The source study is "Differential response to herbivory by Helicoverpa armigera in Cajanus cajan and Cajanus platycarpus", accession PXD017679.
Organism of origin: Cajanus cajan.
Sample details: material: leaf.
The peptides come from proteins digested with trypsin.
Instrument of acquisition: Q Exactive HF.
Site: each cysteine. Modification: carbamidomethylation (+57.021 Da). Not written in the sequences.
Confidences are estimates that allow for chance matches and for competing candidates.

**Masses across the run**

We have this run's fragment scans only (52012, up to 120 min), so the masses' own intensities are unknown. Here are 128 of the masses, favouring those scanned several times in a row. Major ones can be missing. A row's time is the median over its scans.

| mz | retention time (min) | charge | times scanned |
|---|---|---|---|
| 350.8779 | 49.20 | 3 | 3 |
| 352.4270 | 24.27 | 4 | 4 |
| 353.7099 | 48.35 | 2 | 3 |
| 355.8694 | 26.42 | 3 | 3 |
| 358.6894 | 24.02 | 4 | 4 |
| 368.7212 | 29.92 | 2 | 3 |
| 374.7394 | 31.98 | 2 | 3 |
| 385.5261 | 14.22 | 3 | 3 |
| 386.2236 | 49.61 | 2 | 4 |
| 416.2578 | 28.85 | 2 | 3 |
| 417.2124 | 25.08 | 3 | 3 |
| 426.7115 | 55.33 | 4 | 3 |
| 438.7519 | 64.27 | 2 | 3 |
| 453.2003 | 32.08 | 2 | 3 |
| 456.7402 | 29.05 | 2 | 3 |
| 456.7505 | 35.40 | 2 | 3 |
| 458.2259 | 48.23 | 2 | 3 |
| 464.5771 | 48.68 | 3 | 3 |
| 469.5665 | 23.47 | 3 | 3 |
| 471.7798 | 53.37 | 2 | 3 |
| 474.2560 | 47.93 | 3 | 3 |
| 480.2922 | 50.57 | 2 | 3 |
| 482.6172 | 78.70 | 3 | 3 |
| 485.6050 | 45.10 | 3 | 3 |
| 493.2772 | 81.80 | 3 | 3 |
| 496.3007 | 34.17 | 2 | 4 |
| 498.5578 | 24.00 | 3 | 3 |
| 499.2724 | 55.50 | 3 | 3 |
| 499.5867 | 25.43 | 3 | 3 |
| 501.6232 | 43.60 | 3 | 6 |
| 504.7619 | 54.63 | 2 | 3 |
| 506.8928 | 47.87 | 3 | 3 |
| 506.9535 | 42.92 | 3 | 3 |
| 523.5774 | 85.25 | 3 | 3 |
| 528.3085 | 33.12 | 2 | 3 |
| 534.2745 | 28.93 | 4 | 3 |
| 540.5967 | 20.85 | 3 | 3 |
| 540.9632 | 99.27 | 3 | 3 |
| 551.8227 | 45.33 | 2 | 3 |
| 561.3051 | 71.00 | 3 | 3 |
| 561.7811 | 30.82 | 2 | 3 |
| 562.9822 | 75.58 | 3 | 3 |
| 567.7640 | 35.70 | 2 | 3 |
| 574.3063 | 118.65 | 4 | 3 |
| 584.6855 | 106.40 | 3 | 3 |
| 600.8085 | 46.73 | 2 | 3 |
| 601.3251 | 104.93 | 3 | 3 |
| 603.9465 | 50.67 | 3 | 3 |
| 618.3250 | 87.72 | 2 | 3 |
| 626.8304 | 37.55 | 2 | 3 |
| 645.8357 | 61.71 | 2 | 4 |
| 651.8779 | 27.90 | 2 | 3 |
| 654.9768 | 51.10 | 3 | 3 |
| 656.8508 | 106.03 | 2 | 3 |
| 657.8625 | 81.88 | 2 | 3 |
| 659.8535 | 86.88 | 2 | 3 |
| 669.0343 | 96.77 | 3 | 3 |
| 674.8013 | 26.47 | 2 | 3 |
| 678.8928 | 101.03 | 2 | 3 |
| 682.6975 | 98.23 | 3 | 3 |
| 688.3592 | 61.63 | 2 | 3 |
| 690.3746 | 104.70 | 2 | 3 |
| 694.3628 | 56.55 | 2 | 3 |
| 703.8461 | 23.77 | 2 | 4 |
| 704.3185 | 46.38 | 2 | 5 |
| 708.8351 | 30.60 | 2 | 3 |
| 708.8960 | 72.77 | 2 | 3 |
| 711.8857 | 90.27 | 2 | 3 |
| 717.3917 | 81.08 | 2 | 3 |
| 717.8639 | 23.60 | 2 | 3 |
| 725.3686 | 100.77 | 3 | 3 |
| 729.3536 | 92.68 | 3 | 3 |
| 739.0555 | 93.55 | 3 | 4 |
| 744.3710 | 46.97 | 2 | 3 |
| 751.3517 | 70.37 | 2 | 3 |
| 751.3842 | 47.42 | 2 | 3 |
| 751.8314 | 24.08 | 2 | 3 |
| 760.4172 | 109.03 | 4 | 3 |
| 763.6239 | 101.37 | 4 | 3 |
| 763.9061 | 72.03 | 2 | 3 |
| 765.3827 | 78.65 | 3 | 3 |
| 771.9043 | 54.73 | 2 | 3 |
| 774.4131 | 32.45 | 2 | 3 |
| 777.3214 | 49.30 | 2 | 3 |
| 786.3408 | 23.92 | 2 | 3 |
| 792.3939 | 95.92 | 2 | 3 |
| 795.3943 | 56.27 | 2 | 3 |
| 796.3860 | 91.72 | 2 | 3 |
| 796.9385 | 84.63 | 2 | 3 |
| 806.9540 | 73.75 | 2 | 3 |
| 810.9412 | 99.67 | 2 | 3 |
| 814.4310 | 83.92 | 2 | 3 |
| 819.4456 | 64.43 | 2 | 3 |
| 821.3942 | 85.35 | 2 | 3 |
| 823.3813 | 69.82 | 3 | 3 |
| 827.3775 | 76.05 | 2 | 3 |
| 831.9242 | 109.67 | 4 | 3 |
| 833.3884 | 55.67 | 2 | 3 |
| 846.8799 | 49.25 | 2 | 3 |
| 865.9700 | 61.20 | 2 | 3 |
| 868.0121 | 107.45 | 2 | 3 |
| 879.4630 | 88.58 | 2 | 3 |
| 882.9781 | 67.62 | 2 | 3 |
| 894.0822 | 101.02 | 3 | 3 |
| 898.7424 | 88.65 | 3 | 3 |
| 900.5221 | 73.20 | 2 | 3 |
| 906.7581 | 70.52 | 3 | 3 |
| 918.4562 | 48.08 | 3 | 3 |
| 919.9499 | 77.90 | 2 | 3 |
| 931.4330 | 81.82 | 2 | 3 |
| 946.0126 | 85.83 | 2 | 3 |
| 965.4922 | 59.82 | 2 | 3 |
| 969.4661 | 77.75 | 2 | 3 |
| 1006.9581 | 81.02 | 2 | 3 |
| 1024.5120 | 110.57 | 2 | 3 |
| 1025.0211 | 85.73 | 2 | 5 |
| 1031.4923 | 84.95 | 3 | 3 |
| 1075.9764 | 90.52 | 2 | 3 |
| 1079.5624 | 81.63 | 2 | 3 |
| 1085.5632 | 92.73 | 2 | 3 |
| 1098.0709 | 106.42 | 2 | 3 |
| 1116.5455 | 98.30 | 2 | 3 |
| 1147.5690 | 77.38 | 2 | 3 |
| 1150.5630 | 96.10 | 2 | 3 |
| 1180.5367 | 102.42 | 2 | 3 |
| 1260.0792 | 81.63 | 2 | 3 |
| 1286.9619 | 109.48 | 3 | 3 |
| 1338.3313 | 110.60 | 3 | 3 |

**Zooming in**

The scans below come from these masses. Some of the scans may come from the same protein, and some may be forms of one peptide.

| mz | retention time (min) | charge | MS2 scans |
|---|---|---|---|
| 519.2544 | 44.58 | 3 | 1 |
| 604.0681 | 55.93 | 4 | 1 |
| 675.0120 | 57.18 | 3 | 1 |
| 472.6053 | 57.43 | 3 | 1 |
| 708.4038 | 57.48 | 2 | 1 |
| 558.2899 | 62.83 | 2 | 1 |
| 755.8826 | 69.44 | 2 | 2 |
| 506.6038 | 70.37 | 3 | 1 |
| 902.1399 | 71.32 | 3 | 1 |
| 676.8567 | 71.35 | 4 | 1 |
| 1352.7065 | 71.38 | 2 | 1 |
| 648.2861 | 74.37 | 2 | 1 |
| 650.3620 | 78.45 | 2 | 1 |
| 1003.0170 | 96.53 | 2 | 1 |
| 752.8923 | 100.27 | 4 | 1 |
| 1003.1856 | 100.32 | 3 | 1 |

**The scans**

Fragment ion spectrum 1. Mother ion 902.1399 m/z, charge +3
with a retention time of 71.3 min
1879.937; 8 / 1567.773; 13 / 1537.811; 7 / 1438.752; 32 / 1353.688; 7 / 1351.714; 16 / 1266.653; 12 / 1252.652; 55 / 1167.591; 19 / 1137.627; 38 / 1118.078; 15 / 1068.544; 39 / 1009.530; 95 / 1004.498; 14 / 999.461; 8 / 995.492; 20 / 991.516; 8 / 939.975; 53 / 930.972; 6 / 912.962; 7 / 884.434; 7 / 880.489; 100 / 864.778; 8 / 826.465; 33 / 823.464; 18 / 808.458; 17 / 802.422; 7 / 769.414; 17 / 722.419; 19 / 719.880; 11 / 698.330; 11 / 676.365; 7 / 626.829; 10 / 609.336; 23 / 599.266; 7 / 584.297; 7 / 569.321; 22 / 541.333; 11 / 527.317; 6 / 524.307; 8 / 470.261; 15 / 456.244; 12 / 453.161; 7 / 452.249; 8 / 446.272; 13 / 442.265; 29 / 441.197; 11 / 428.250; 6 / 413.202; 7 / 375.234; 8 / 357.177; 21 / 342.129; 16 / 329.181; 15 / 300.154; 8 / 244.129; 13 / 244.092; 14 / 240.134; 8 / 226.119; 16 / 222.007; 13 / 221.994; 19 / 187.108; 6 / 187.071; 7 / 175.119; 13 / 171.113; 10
Sequence: LGEGLVKEPEDVSVDKEGTLYAVTR
ID confidence: 0.99
Peaks accounted for: 175.12 y1; 375.23 y3; 446.27 y4; 609.34 y5; 722.42 y6; 823.46 y7; 880.49 y8; 1009.53 y9; 1137.63 y10; 1252.65 y11; 626.83 y11^2; 1351.71 y12; 676.37 y12^2; 1438.75 y13; 719.88 y13^2; 1537.81 y14; 769.41 y14^2; 939.98 y17^2; 1004.50 y18^2; 1068.54 y19^2; 1118.08 y20^2; 802.42 y22^3; 171.11 b2; 300.15 b3; 357.18 b4; 470.26 b5; 826.47 b8; 1167.59 b11; 584.30 b11^2; 1266.65 b12; 1353.69 b13; 1567.77 b15; 912.96 b17^2; 991.52 y9-18; 930.97 y17-18^2; 995.49 y18-18^2; 452.25 b5-18; 808.46 b8-18; 329.18 a4; 442.27 a5; 187.07 GE internal; 187.11 VS internal; 244.09 GEG internal; 244.13 DK internal; 342.13 PED internal; 441.20 PEDV internal

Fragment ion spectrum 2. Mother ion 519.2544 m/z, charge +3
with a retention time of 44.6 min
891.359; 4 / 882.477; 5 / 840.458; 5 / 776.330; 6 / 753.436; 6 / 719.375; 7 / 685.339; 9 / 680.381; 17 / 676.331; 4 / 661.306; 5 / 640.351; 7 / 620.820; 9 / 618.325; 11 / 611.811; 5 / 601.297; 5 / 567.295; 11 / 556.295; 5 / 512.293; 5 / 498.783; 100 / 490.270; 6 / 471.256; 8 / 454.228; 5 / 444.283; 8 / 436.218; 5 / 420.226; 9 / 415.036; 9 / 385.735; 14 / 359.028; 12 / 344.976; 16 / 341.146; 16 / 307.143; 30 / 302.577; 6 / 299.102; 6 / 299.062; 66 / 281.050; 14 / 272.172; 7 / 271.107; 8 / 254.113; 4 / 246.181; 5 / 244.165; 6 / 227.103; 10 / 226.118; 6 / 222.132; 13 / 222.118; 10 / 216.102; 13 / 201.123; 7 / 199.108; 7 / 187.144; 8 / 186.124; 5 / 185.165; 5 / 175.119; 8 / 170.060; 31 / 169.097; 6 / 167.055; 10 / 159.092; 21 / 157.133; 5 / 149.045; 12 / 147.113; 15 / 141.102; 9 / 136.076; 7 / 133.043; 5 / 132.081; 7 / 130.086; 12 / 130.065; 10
Sequence: WEEDPELQTRPR
ID confidence: 0.99
Peaks accounted for: 175.12 y1; 272.17 y2; 385.74 y6^2; 498.78 y8^2; 556.30 y9^2; 620.82 y10^2; 685.34 y11^2; 512.29 y4-17; 640.35 y5-17; 753.44 y6-17; 882.48 y7-17; 490.27 y8-17^2; 611.81 y10-18^2; 676.33 y11-18^2; 159.09 imm W

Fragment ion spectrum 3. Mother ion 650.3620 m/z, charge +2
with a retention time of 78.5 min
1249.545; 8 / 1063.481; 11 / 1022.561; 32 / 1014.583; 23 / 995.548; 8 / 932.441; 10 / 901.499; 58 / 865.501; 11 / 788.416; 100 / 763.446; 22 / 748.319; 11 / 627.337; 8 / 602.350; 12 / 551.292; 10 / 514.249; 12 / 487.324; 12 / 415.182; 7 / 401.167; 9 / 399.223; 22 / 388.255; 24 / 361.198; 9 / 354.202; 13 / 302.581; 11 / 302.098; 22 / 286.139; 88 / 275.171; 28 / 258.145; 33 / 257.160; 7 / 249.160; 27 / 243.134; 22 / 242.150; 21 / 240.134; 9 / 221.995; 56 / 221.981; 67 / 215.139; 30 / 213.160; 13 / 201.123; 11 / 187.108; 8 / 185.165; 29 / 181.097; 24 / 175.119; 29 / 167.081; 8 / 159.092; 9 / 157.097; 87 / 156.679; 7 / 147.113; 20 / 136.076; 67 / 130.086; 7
Sequence: GVELLGEDVLQK
ID confidence: 0.99
Peaks accounted for: 147.11 y1; 275.17 y2; 388.26 y3; 487.32 y4; 602.35 y5; 788.42 y7; 901.50 y8; 1014.58 y9; 157.10 b2; 286.14 b3; 399.22 b4; 130.09 y1-17; 257.16 y2-18; 258.15 a3; 185.17 VL-28 internal; 213.16 VL internal; 215.14 EL-28 internal; 242.15 LQ internal; 243.13 EL internal; 302.10 GED internal; 401.17 GEDV internal; 415.18 LGED internal

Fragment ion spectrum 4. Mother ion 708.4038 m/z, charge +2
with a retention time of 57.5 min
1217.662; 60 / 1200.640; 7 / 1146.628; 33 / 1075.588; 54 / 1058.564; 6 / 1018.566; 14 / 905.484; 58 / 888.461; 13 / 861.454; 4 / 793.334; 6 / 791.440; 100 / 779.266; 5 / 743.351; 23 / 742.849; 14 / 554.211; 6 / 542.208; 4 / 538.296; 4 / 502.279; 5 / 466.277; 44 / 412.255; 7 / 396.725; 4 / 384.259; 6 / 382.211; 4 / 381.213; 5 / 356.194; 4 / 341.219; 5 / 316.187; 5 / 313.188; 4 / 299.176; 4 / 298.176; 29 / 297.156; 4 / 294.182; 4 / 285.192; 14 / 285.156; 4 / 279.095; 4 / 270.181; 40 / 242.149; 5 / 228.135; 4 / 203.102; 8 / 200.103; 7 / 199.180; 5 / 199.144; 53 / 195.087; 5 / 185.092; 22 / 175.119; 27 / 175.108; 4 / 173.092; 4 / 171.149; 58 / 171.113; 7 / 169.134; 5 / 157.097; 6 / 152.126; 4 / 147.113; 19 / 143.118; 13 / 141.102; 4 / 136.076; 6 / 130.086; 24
Sequence: VVAAGLNPIDYKR
ID confidence: 0.99
Peaks accounted for: 175.12 y1; 466.28 y3; 791.44 y6; 905.48 y7; 1018.57 y8; 1075.59 y9; 538.30 y9^2; 1146.63 y10; 1217.66 y11; 199.14 b2; 270.18 b3; 341.22 b4; 888.46 y7-17; 1058.56 y9-17; 1200.64 y11-17; 171.15 a2; 143.12 VA-28 internal; 171.11 VA internal; 200.10 AAG internal; 228.14 LN internal; 242.15 VAA internal; 279.10 DY internal; 285.16 GLN internal; 313.19 AAGL internal; 356.19 AGLN internal; 382.21 GLNP internal; 136.08 imm Y

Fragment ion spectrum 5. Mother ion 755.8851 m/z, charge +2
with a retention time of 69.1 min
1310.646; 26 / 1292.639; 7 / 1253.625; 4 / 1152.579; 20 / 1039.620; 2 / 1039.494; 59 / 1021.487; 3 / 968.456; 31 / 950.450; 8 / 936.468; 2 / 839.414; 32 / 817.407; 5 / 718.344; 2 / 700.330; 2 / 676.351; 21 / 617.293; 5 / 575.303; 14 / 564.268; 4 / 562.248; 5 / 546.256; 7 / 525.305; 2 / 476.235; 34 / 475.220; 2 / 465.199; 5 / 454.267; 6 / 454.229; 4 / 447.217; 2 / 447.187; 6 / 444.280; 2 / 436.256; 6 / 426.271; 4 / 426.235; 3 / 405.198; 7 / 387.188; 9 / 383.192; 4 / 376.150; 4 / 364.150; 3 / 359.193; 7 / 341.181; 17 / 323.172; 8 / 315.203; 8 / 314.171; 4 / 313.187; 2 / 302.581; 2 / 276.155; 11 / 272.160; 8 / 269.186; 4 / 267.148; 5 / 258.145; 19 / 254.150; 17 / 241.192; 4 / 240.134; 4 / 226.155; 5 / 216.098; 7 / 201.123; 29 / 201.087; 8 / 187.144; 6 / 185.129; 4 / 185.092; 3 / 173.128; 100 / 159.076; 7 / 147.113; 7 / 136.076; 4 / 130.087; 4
Sequence: SIGTLAEYTVAEEK
ID confidence: 0.99
Peaks accounted for: 147.11 y1; 276.16 y2; 405.20 y3; 476.24 y4; 575.30 y5; 676.35 y6; 839.41 y7; 968.46 y8; 1039.49 y9; 1152.58 y10; 1253.63 y11; 1310.65 y12; 201.12 b2; 258.15 b3; 359.19 b4; 936.47 b9; 130.09 y1-17; 387.19 y3-18; 950.45 y8-18; 1021.49 y9-18; 1292.64 y12-18; 240.13 b3-18; 341.18 b4-18; 454.27 b5-18; 525.31 b6-18; 817.41 b8-18; 173.13 a2; 159.08 GT internal; 185.13 LA internal; 201.09 AE internal; 254.15 IGT-18 internal; 272.16 IGT internal; 314.17 LAE internal; 364.15 AEY internal; 465.20 AEYT internal; 136.08 imm Y

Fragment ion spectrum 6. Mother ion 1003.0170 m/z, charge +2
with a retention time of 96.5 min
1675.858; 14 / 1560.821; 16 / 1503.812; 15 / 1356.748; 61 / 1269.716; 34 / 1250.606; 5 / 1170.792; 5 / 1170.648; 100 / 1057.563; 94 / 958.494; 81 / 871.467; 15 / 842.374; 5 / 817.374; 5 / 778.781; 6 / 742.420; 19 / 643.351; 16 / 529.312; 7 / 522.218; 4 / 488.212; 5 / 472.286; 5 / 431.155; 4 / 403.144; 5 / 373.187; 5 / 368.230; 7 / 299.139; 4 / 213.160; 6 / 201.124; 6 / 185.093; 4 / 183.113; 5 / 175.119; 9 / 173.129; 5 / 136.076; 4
Sequence: VTEDGFSVIVSQ[Deamidated]VNGSPLR
ID confidence: 0.99
Peaks accounted for: 175.12 y1; 472.29 y4; 529.31 y5; 643.35 y6; 742.42 y7; 871.47 y8; 958.49 y9; 1057.56 y10; 1170.65 y11; 1269.72 y12; 1356.75 y13; 1503.81 y14; 1675.86 y16; 201.12 b2; 368.23 y3-17; 183.11 b2-18; 817.37 b8-18; 173.13 a2; 185.09 SP internal; 213.16 VI internal; 403.14 TEDG internal

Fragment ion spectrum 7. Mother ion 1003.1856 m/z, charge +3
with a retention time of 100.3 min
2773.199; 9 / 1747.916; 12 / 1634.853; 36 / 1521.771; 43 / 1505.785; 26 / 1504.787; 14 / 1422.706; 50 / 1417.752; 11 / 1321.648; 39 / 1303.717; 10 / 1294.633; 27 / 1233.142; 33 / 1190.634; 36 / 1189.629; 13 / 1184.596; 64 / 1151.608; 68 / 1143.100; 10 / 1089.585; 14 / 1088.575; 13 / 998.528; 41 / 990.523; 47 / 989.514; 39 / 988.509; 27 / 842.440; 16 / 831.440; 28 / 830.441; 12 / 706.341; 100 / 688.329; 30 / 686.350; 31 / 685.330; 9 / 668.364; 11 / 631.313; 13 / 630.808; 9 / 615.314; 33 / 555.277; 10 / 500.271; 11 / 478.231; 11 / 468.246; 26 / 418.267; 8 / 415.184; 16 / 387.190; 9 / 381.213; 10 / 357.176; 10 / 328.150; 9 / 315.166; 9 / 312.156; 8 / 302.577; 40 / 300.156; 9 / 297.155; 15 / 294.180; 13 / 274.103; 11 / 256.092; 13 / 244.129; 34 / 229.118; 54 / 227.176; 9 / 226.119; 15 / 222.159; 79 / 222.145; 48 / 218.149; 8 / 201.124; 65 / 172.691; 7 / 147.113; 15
Sequence: DLADKYPTENLLLVTHGEGVGVAFSSFK
ID confidence: 0.99
Peaks accounted for: 147.11 y1; 294.18 y2; 381.21 y3; 468.25 y4; 615.31 y5; 686.35 y6; 842.44 y8; 998.53 y10; 1184.60 y12; 1321.65 y13; 1422.71 y14; 1521.77 y15; 1634.85 y16; 1151.61 y22^2; 1233.14 y23^2; 229.12 b2; 300.16 b3; 415.18 b4; 706.34 b6; 630.81 b11^2; 1143.10 y22-17^2; 688.33 b6-18; 201.12 a2; 387.19 a4; 227.18 LL internal; 244.13 DK internal; 315.17 ADK internal; 328.15 PTE internal; 357.18 ENL internal; 478.23 ADKY internal; 555.28 PTENL internal; 668.36 PTENLL internal; 631.31 b11^2 isotope

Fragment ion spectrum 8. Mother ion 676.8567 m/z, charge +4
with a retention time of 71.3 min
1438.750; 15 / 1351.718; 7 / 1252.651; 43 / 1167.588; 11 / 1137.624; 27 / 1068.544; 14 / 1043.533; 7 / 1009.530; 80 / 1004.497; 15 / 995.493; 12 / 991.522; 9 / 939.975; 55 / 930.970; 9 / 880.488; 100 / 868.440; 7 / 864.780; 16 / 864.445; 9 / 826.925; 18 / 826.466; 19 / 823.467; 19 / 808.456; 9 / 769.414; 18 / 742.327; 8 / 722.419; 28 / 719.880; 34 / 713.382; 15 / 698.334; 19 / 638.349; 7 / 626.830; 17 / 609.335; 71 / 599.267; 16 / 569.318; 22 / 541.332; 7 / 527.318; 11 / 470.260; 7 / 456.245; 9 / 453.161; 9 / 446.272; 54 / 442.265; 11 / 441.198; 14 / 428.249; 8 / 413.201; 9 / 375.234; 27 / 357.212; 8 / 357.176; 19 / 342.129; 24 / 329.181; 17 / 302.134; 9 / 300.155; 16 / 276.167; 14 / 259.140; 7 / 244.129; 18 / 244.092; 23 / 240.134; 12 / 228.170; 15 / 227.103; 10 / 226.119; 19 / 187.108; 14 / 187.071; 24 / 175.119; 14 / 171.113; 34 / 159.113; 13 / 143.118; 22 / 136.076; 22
The same neutral mass as scan 1, in a different charge state and at about the same time. The peaks in common include scan 1's y11^2, y12, y13, y13^2, y14^2, y17^2, y18^2 and y19^2.
Sequence: LGEGLVKEPEDVSVDKEGTLYAVTR
ID confidence: 0.99
Peaks accounted for: 175.12 y1; 276.17 y2; 375.23 y3; 446.27 y4; 609.34 y5; 722.42 y6; 823.47 y7; 880.49 y8; 1009.53 y9; 1137.62 y10; 1252.65 y11; 626.83 y11^2; 1351.72 y12; 1438.75 y13; 719.88 y13^2; 769.41 y14^2; 826.93 y15^2; 939.98 y17^2; 1004.50 y18^2; 1068.54 y19^2; 864.45 y24^3; 171.11 b2; 300.16 b3; 357.18 b4; 470.26 b5; 826.47 b8; 1167.59 b11; 259.14 y2-17; 991.52 y9-18; 930.97 y17-18^2; 995.49 y18-18^2; 808.46 b8-18; 143.12 a2; 329.18 a4; 442.27 a5; 159.11 VS-28 internal; 187.07 GE internal; 187.11 VS internal; 227.10 EP internal; 228.17 VK internal; 244.09 GEG internal; 244.13 DK internal; 302.13 DVS internal; 342.13 PED internal; 357.21 VKE internal; 441.20 PEDV internal; 136.08 imm Y; 864.78 y24^3 isotope

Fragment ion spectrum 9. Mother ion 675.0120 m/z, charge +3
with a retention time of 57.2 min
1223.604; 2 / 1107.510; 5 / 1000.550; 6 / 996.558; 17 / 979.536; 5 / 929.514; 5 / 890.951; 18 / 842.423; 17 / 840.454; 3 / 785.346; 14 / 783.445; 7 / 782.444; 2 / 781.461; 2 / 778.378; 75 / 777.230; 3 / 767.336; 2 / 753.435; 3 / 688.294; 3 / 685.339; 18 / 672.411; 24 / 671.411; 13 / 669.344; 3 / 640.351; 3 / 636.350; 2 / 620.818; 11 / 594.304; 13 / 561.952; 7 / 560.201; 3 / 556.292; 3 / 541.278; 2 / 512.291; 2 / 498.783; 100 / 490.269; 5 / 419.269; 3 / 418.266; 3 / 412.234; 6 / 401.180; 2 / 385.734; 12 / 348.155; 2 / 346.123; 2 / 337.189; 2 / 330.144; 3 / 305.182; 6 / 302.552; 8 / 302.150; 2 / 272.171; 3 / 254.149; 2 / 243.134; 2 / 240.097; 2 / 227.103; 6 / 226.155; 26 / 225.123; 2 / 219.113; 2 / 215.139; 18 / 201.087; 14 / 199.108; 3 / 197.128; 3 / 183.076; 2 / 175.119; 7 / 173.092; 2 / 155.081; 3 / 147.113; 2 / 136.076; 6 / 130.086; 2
Relative to scan 2, the neutral mass is about 467.27 Da heavier. Recurring here: scan 2's y1, y2, y6^2, y8^2, y9^2, y10^2 and y11^2.
Sequence: ELPKWEEDPELQTRPR
ID confidence: 0.99
Peaks accounted for: 175.12 y1; 272.17 y2; 385.73 y6^2; 996.56 y8; 498.78 y8^2; 556.29 y9^2; 620.82 y10^2; 685.34 y11^2; 778.38 y12^2; 842.42 y13^2; 561.95 y13^3; 890.95 y14^2; 594.30 y14^3; 243.13 b2; 512.29 y4-17; 640.35 y5-17; 753.44 y6-17; 979.54 y8-17; 490.27 y8-17^2; 1223.60 y10-17; 225.12 b2-18; 636.35 b5-18; 215.14 a2; 199.11 PE-28 internal; 226.16 PK internal; 227.10 PE internal; 412.23 PKW internal; 541.28 PKWE internal; 560.20 WEED internal; 785.35 PKWEED internal

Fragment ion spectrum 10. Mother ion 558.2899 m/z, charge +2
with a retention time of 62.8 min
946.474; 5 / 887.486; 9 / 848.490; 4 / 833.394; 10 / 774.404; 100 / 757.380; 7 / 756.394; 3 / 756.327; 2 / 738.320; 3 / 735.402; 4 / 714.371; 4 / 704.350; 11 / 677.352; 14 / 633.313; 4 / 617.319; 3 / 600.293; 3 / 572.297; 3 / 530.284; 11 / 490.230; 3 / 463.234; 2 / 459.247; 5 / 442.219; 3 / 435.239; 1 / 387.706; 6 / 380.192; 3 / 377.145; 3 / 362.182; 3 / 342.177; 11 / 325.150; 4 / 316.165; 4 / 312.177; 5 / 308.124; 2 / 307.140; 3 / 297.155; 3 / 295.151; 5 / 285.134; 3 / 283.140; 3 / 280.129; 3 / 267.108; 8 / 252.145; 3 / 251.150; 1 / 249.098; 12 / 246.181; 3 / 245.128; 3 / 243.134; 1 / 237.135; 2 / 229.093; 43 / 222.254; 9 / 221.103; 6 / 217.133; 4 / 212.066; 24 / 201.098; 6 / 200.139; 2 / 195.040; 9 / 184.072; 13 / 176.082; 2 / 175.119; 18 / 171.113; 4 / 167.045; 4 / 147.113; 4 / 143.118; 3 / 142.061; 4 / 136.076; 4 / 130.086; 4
Sequence: NNLPFAFHR
ID confidence: 0.99
Peaks accounted for: 175.12 y1; 312.18 y2; 459.25 y3; 530.28 y4; 677.35 y5; 774.40 y6; 387.71 y6^2; 887.49 y7; 229.09 b2; 342.18 b3; 295.15 y2-17; 442.22 y3-17; 757.38 y6-17; 212.07 b2-17; 325.15 b3-17; 201.10 a2; 217.13 PF-28 internal; 245.13 PF internal; 285.13 FH internal; 316.17 PFA internal; 463.23 PFAF internal; 600.29 PFAFH internal
Probably mixed in: VALEACVQAR/2 at m/z 558.79, with 171.11 b2; 633.31 y5; 704.35 y6; 833.39 y7; 946.47 y8

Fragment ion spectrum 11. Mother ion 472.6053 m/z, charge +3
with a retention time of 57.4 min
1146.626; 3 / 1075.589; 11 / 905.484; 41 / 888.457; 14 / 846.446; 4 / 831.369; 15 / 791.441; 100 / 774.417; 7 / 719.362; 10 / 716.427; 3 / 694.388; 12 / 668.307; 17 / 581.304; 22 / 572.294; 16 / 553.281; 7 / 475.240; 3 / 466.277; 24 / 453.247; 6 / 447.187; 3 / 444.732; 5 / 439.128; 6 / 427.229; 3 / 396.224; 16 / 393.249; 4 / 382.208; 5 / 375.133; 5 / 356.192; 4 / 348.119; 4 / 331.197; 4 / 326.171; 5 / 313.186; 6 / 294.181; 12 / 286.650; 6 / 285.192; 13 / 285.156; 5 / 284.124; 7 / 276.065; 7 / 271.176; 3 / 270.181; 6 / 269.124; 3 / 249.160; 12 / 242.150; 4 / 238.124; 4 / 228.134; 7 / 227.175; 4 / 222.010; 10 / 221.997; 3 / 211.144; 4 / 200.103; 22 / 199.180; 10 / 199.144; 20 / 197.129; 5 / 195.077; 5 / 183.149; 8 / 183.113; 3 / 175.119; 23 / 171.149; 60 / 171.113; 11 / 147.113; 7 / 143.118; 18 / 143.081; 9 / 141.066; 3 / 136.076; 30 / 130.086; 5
Same neutral mass as scan 4, in a different charge state and at about the same time. The peaks in common include that scan's b2, b3, y1, y3, y6, y7, y9 and y10.
Sequence: VVAAGLNPIDYKR
ID confidence: 0.99
Peaks accounted for: 175.12 y1; 466.28 y3; 581.30 y4; 694.39 y5; 791.44 y6; 396.22 y6^2; 905.48 y7; 453.25 y7^2; 1075.59 y9; 1146.63 y10; 199.14 b2; 270.18 b3; 774.42 y6-17; 888.46 y7-17; 444.73 y7-17^2; 171.15 a2; 143.08 AA internal; 143.12 VA-28 internal; 171.11 VA internal; 183.15 PI-28 internal; 200.10 AAG internal; 211.14 PI internal; 228.13 LN internal; 242.15 VAA internal; 285.16 GLN internal; 313.19 AAGL internal; 326.17 PID internal; 356.19 AGLN internal; 382.21 GLNP internal; 136.08 imm Y

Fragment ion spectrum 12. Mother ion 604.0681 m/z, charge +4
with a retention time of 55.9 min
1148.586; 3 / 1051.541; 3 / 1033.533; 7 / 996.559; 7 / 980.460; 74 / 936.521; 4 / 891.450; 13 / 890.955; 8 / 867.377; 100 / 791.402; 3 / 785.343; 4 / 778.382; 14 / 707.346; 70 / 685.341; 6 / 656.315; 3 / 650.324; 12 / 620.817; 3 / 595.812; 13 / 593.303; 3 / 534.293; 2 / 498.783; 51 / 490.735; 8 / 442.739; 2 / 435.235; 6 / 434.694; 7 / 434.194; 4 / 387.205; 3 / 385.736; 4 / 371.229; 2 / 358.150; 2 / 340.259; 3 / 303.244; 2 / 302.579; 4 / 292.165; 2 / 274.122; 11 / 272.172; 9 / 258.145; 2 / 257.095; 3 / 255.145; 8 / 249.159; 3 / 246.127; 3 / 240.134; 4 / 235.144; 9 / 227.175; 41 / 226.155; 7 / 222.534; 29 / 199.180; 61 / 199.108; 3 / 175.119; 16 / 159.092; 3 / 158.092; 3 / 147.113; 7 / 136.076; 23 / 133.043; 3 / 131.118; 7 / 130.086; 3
Compared with scan 9, this peptide measures about 390.23 Da heavier. The peaks in common include scan 9's y2, y6^2, y8, y8^2, y10^2, y11^2, y12^2 and y14^2.
Sequence: VYKELPKWEEDPELQTRPR
ID confidence: 0.90
Peaks accounted for: 175.12 y1; 272.17 y2; 385.74 y6^2; 996.56 y8; 498.78 y8^2; 620.82 y10^2; 685.34 y11^2; 778.38 y12^2; 890.96 y14^2; 158.09 y1-17; 255.15 y2-17; 1148.59 y18-18^2; 235.14 a2; 371.23 KEL internal; 534.29 YKEL internal; 785.34 PKWEED internal; 136.08 imm Y; 159.09 imm W; 891.45 y14^2 isotope

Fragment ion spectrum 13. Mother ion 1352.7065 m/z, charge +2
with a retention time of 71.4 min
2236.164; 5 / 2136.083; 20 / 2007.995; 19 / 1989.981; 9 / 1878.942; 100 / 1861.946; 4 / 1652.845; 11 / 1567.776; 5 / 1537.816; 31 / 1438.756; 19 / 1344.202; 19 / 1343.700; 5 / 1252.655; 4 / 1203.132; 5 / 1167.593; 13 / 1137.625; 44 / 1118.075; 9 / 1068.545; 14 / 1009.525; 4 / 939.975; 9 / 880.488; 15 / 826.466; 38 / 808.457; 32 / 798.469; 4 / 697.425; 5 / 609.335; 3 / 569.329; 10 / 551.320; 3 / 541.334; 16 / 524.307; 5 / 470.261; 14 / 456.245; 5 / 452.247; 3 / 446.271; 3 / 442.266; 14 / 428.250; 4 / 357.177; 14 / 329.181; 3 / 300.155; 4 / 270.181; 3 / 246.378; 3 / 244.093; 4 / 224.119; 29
Same neutral mass as scan 1, at another charge and at about the same time. Shared peaks include that scan's y9, y10, y11, y13, y14, y17^2, y19^2 and y20^2.
Sequence: LGEGLVKEPEDVSVDKEGTLYAVTR
ID confidence: 0.99
Peaks accounted for: 446.27 y4; 609.34 y5; 880.49 y8; 1009.53 y9; 1137.63 y10; 1252.66 y11; 1438.76 y13; 1537.82 y14; 1652.85 y15; 1878.94 y17; 939.98 y17^2; 2008.00 y18; 2136.08 y19; 1068.55 y19^2; 1118.08 y20^2; 1203.13 y22^2; 300.16 b3; 357.18 b4; 470.26 b5; 569.33 b6; 697.43 b7; 826.47 b8; 1167.59 b11; 1567.78 b15; 1989.98 y18-18; 452.25 b5-18; 551.32 b6-18; 808.46 b8-18; 329.18 a4; 442.27 a5; 541.33 a6; 798.47 a8; 1343.70 precursor-18^2; 1344.20 precursor-17^2; 244.09 GEG internal; 270.18 GLV internal

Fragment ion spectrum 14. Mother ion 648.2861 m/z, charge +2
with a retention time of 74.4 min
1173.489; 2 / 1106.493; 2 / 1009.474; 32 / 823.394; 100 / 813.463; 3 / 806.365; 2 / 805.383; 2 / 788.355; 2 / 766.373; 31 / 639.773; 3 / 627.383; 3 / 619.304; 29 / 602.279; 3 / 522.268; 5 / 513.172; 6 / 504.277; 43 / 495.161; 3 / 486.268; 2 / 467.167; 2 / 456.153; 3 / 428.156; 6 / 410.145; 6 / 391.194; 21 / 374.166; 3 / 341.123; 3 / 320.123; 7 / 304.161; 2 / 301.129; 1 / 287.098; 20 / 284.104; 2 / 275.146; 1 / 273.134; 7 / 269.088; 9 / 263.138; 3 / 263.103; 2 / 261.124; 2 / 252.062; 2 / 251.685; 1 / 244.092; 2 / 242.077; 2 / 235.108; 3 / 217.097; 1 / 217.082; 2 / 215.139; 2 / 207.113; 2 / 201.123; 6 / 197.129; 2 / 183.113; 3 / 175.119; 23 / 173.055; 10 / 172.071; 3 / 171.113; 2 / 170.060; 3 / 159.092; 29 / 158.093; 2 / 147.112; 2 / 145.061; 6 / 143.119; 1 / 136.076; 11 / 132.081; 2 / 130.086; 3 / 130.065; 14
Sequence: DGNWGFDISER
ID confidence: 0.99
Peaks accounted for: 175.12 y1; 304.16 y2; 391.19 y3; 504.28 y4; 619.30 y5; 766.37 y6; 823.39 y7; 1009.47 y8; 173.06 b2; 287.10 b3; 158.09 y1-17; 374.17 y3-17; 486.27 y4-18; 602.28 y5-17; 805.38 y7-18; 806.37 y7-17; 1106.49 y9-17; 269.09 b3-18; 456.15 b4-17; 513.17 b5-17; 145.06 a2; 639.77 precursor-17^2; 172.07 GN internal; 183.11 IS-18 internal; 201.12 IS internal; 217.08 SE internal; 235.11 FD-28 internal; 263.10 FD internal; 273.13 NW-28 internal; 301.13 NW internal; 320.12 GFD internal; 159.09 imm W

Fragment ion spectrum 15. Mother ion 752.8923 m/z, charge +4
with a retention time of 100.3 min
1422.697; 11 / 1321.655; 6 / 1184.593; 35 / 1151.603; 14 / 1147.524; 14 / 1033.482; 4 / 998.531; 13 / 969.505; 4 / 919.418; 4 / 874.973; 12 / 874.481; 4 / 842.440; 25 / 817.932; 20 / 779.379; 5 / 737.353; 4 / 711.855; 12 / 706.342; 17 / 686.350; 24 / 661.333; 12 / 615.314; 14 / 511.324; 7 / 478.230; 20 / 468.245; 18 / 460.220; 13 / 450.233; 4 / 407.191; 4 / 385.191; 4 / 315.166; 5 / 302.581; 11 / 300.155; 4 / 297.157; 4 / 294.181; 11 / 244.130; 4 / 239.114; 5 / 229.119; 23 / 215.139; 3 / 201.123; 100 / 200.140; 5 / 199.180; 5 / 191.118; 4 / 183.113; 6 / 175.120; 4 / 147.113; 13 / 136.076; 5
Sequence: DLADKYPTENLLLVTHGEGVGVAFSSFK at M+1
ID confidence: 0.99
Peaks accounted for: 147.11 y1; 294.18 y2; 468.25 y4; 615.31 y5; 686.35 y6; 842.44 y8; 998.53 y10; 1184.59 y12; 1321.66 y13; 661.33 y13^2; 1422.70 y14; 711.86 y14^2; 817.93 y16^2; 874.48 y17^2; 1151.60 y22^2; 229.12 b2; 300.16 b3; 706.34 b6; 1033.48 b9; 1147.52 b10; 450.23 y4-18; 201.12 a2; 239.11 TH internal; 244.13 DK internal; 315.17 ADK internal; 407.19 DKY internal; 478.23 ADKY internal; 136.08 imm Y

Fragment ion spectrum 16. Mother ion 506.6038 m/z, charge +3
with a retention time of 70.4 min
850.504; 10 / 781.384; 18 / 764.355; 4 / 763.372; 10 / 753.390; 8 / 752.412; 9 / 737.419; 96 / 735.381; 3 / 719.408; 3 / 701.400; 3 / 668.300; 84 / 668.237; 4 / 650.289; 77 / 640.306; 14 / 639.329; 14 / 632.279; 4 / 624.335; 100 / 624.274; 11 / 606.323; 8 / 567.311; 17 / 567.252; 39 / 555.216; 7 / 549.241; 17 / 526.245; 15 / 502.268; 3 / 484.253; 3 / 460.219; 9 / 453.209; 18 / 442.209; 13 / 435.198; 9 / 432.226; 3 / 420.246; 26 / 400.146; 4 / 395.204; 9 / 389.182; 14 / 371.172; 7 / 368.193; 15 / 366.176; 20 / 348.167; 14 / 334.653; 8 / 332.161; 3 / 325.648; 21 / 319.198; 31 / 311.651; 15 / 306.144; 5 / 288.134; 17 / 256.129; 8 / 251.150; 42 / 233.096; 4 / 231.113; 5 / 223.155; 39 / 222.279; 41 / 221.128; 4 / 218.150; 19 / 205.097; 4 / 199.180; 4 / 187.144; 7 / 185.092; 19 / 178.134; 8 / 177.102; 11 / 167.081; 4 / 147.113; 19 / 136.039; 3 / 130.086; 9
Sequence: HIDSNTLLGFTTAK
ID confidence: 0.99
Peaks accounted for: 147.11 y1; 218.15 y2; 319.20 y3; 420.25 y4; 567.31 y5; 624.34 y6; 737.42 y7; 850.50 y8; 251.15 b2; 366.18 b3; 453.21 b4; 567.25 b5; 668.30 b6; 334.65 b6^2; 781.38 b7; 130.09 y1-17; 606.32 y6-18; 719.41 y7-18; 348.17 b3-18; 435.20 b4-18; 549.24 b5-18; 650.29 b6-18; 325.65 b6-18^2; 763.37 b7-18; 764.36 b7-17; 223.16 a2; 640.31 a6; 753.39 a7; 177.10 GF-28 internal; 205.10 GF internal; 288.13 GFT-18 internal; 306.14 GFT internal

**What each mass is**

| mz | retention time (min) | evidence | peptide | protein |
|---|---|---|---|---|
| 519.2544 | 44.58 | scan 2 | WEEDPELQTRPR | Phosphoglycerate mutase family protein (A0A151RBK7) |
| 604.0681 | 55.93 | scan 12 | VYKELPKWEEDPELQTRPR | Phosphoglycerate mutase family protein (A0A151RBK7) |
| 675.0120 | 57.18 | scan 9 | ELPKWEEDPELQTRPR | Phosphoglycerate mutase family protein (A0A151RBK7) |
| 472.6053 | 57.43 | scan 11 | VVAAGLNPIDYKR | Enoyl reductase (ER) domain-containing protein (A0A151QX29) |
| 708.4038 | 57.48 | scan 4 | VVAAGLNPIDYKR | Enoyl reductase (ER) domain-containing protein (A0A151QX29) |
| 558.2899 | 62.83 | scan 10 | NNLPFAFHR | Phosphoglycerate mutase family protein (A0A151RBK7) |
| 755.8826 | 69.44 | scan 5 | SIGTLAEYTVAEEK | Enoyl reductase (ER) domain-containing protein (A0A151QX29) |
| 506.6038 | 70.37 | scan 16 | HIDSNTLLGFTTAK | Adipocyte plasma membrane-associated protein (A0A151RMC9) |
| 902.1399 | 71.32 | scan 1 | LGEGLVKEPEDVSVDKEGTLYAVTR | Adipocyte plasma membrane-associated protein (A0A151RMC9) |
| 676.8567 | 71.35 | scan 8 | LGEGLVKEPEDVSVDKEGTLYAVTR | Adipocyte plasma membrane-associated protein (A0A151RMC9) |
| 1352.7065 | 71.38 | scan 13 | LGEGLVKEPEDVSVDKEGTLYAVTR | Adipocyte plasma membrane-associated protein (A0A151RMC9) |
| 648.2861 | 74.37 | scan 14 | DGNWGFDISER | Phosphoglycerate mutase family protein (A0A151RBK7) |
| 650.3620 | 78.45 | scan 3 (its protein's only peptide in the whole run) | GVELLGEDVLQK | Uncharacterized protein YHR209W family (A0A151RUX8) (rests on one peptide) |
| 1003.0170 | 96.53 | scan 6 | VTEDGFSVIVSQ[Deamidated]VNGSPLR | Adipocyte plasma membrane-associated protein (A0A151RMC9) |
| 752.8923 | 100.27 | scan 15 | DLADKYPTENLLLVTHGEGVGVAFSSFK at M+1 | Phosphoglycerate mutase family protein (A0A151RBK7) |
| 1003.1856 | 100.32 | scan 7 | DLADKYPTENLLLVTHGEGVGVAFSSFK | Phosphoglycerate mutase family protein (A0A151RBK7) |

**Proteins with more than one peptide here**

- Scans 1, 6, 8, 13 and 16: 3 peptides of Adipocyte plasma membrane-associated protein (KK1_034837, A0A151RMC9). These scans cover residues 55-79, 97-110 and 126-144 of its 149 residues.
- Scans 2, 7, 9, 10, 12, 14 and 15: 6 peptides of Phosphoglycerate mutase family protein (KK1_038913, A0A151RBK7). These scans cover residues 66-74, 141-151, 167-185 and 192-219 of its 269 residues.
- Scans 4, 5 and 11: 2 peptides of Enoyl reductase (ER) domain-containing protein (KK1_044121, A0A151QX29). These scans cover residues 47-59 and 112-125 of its 320 residues.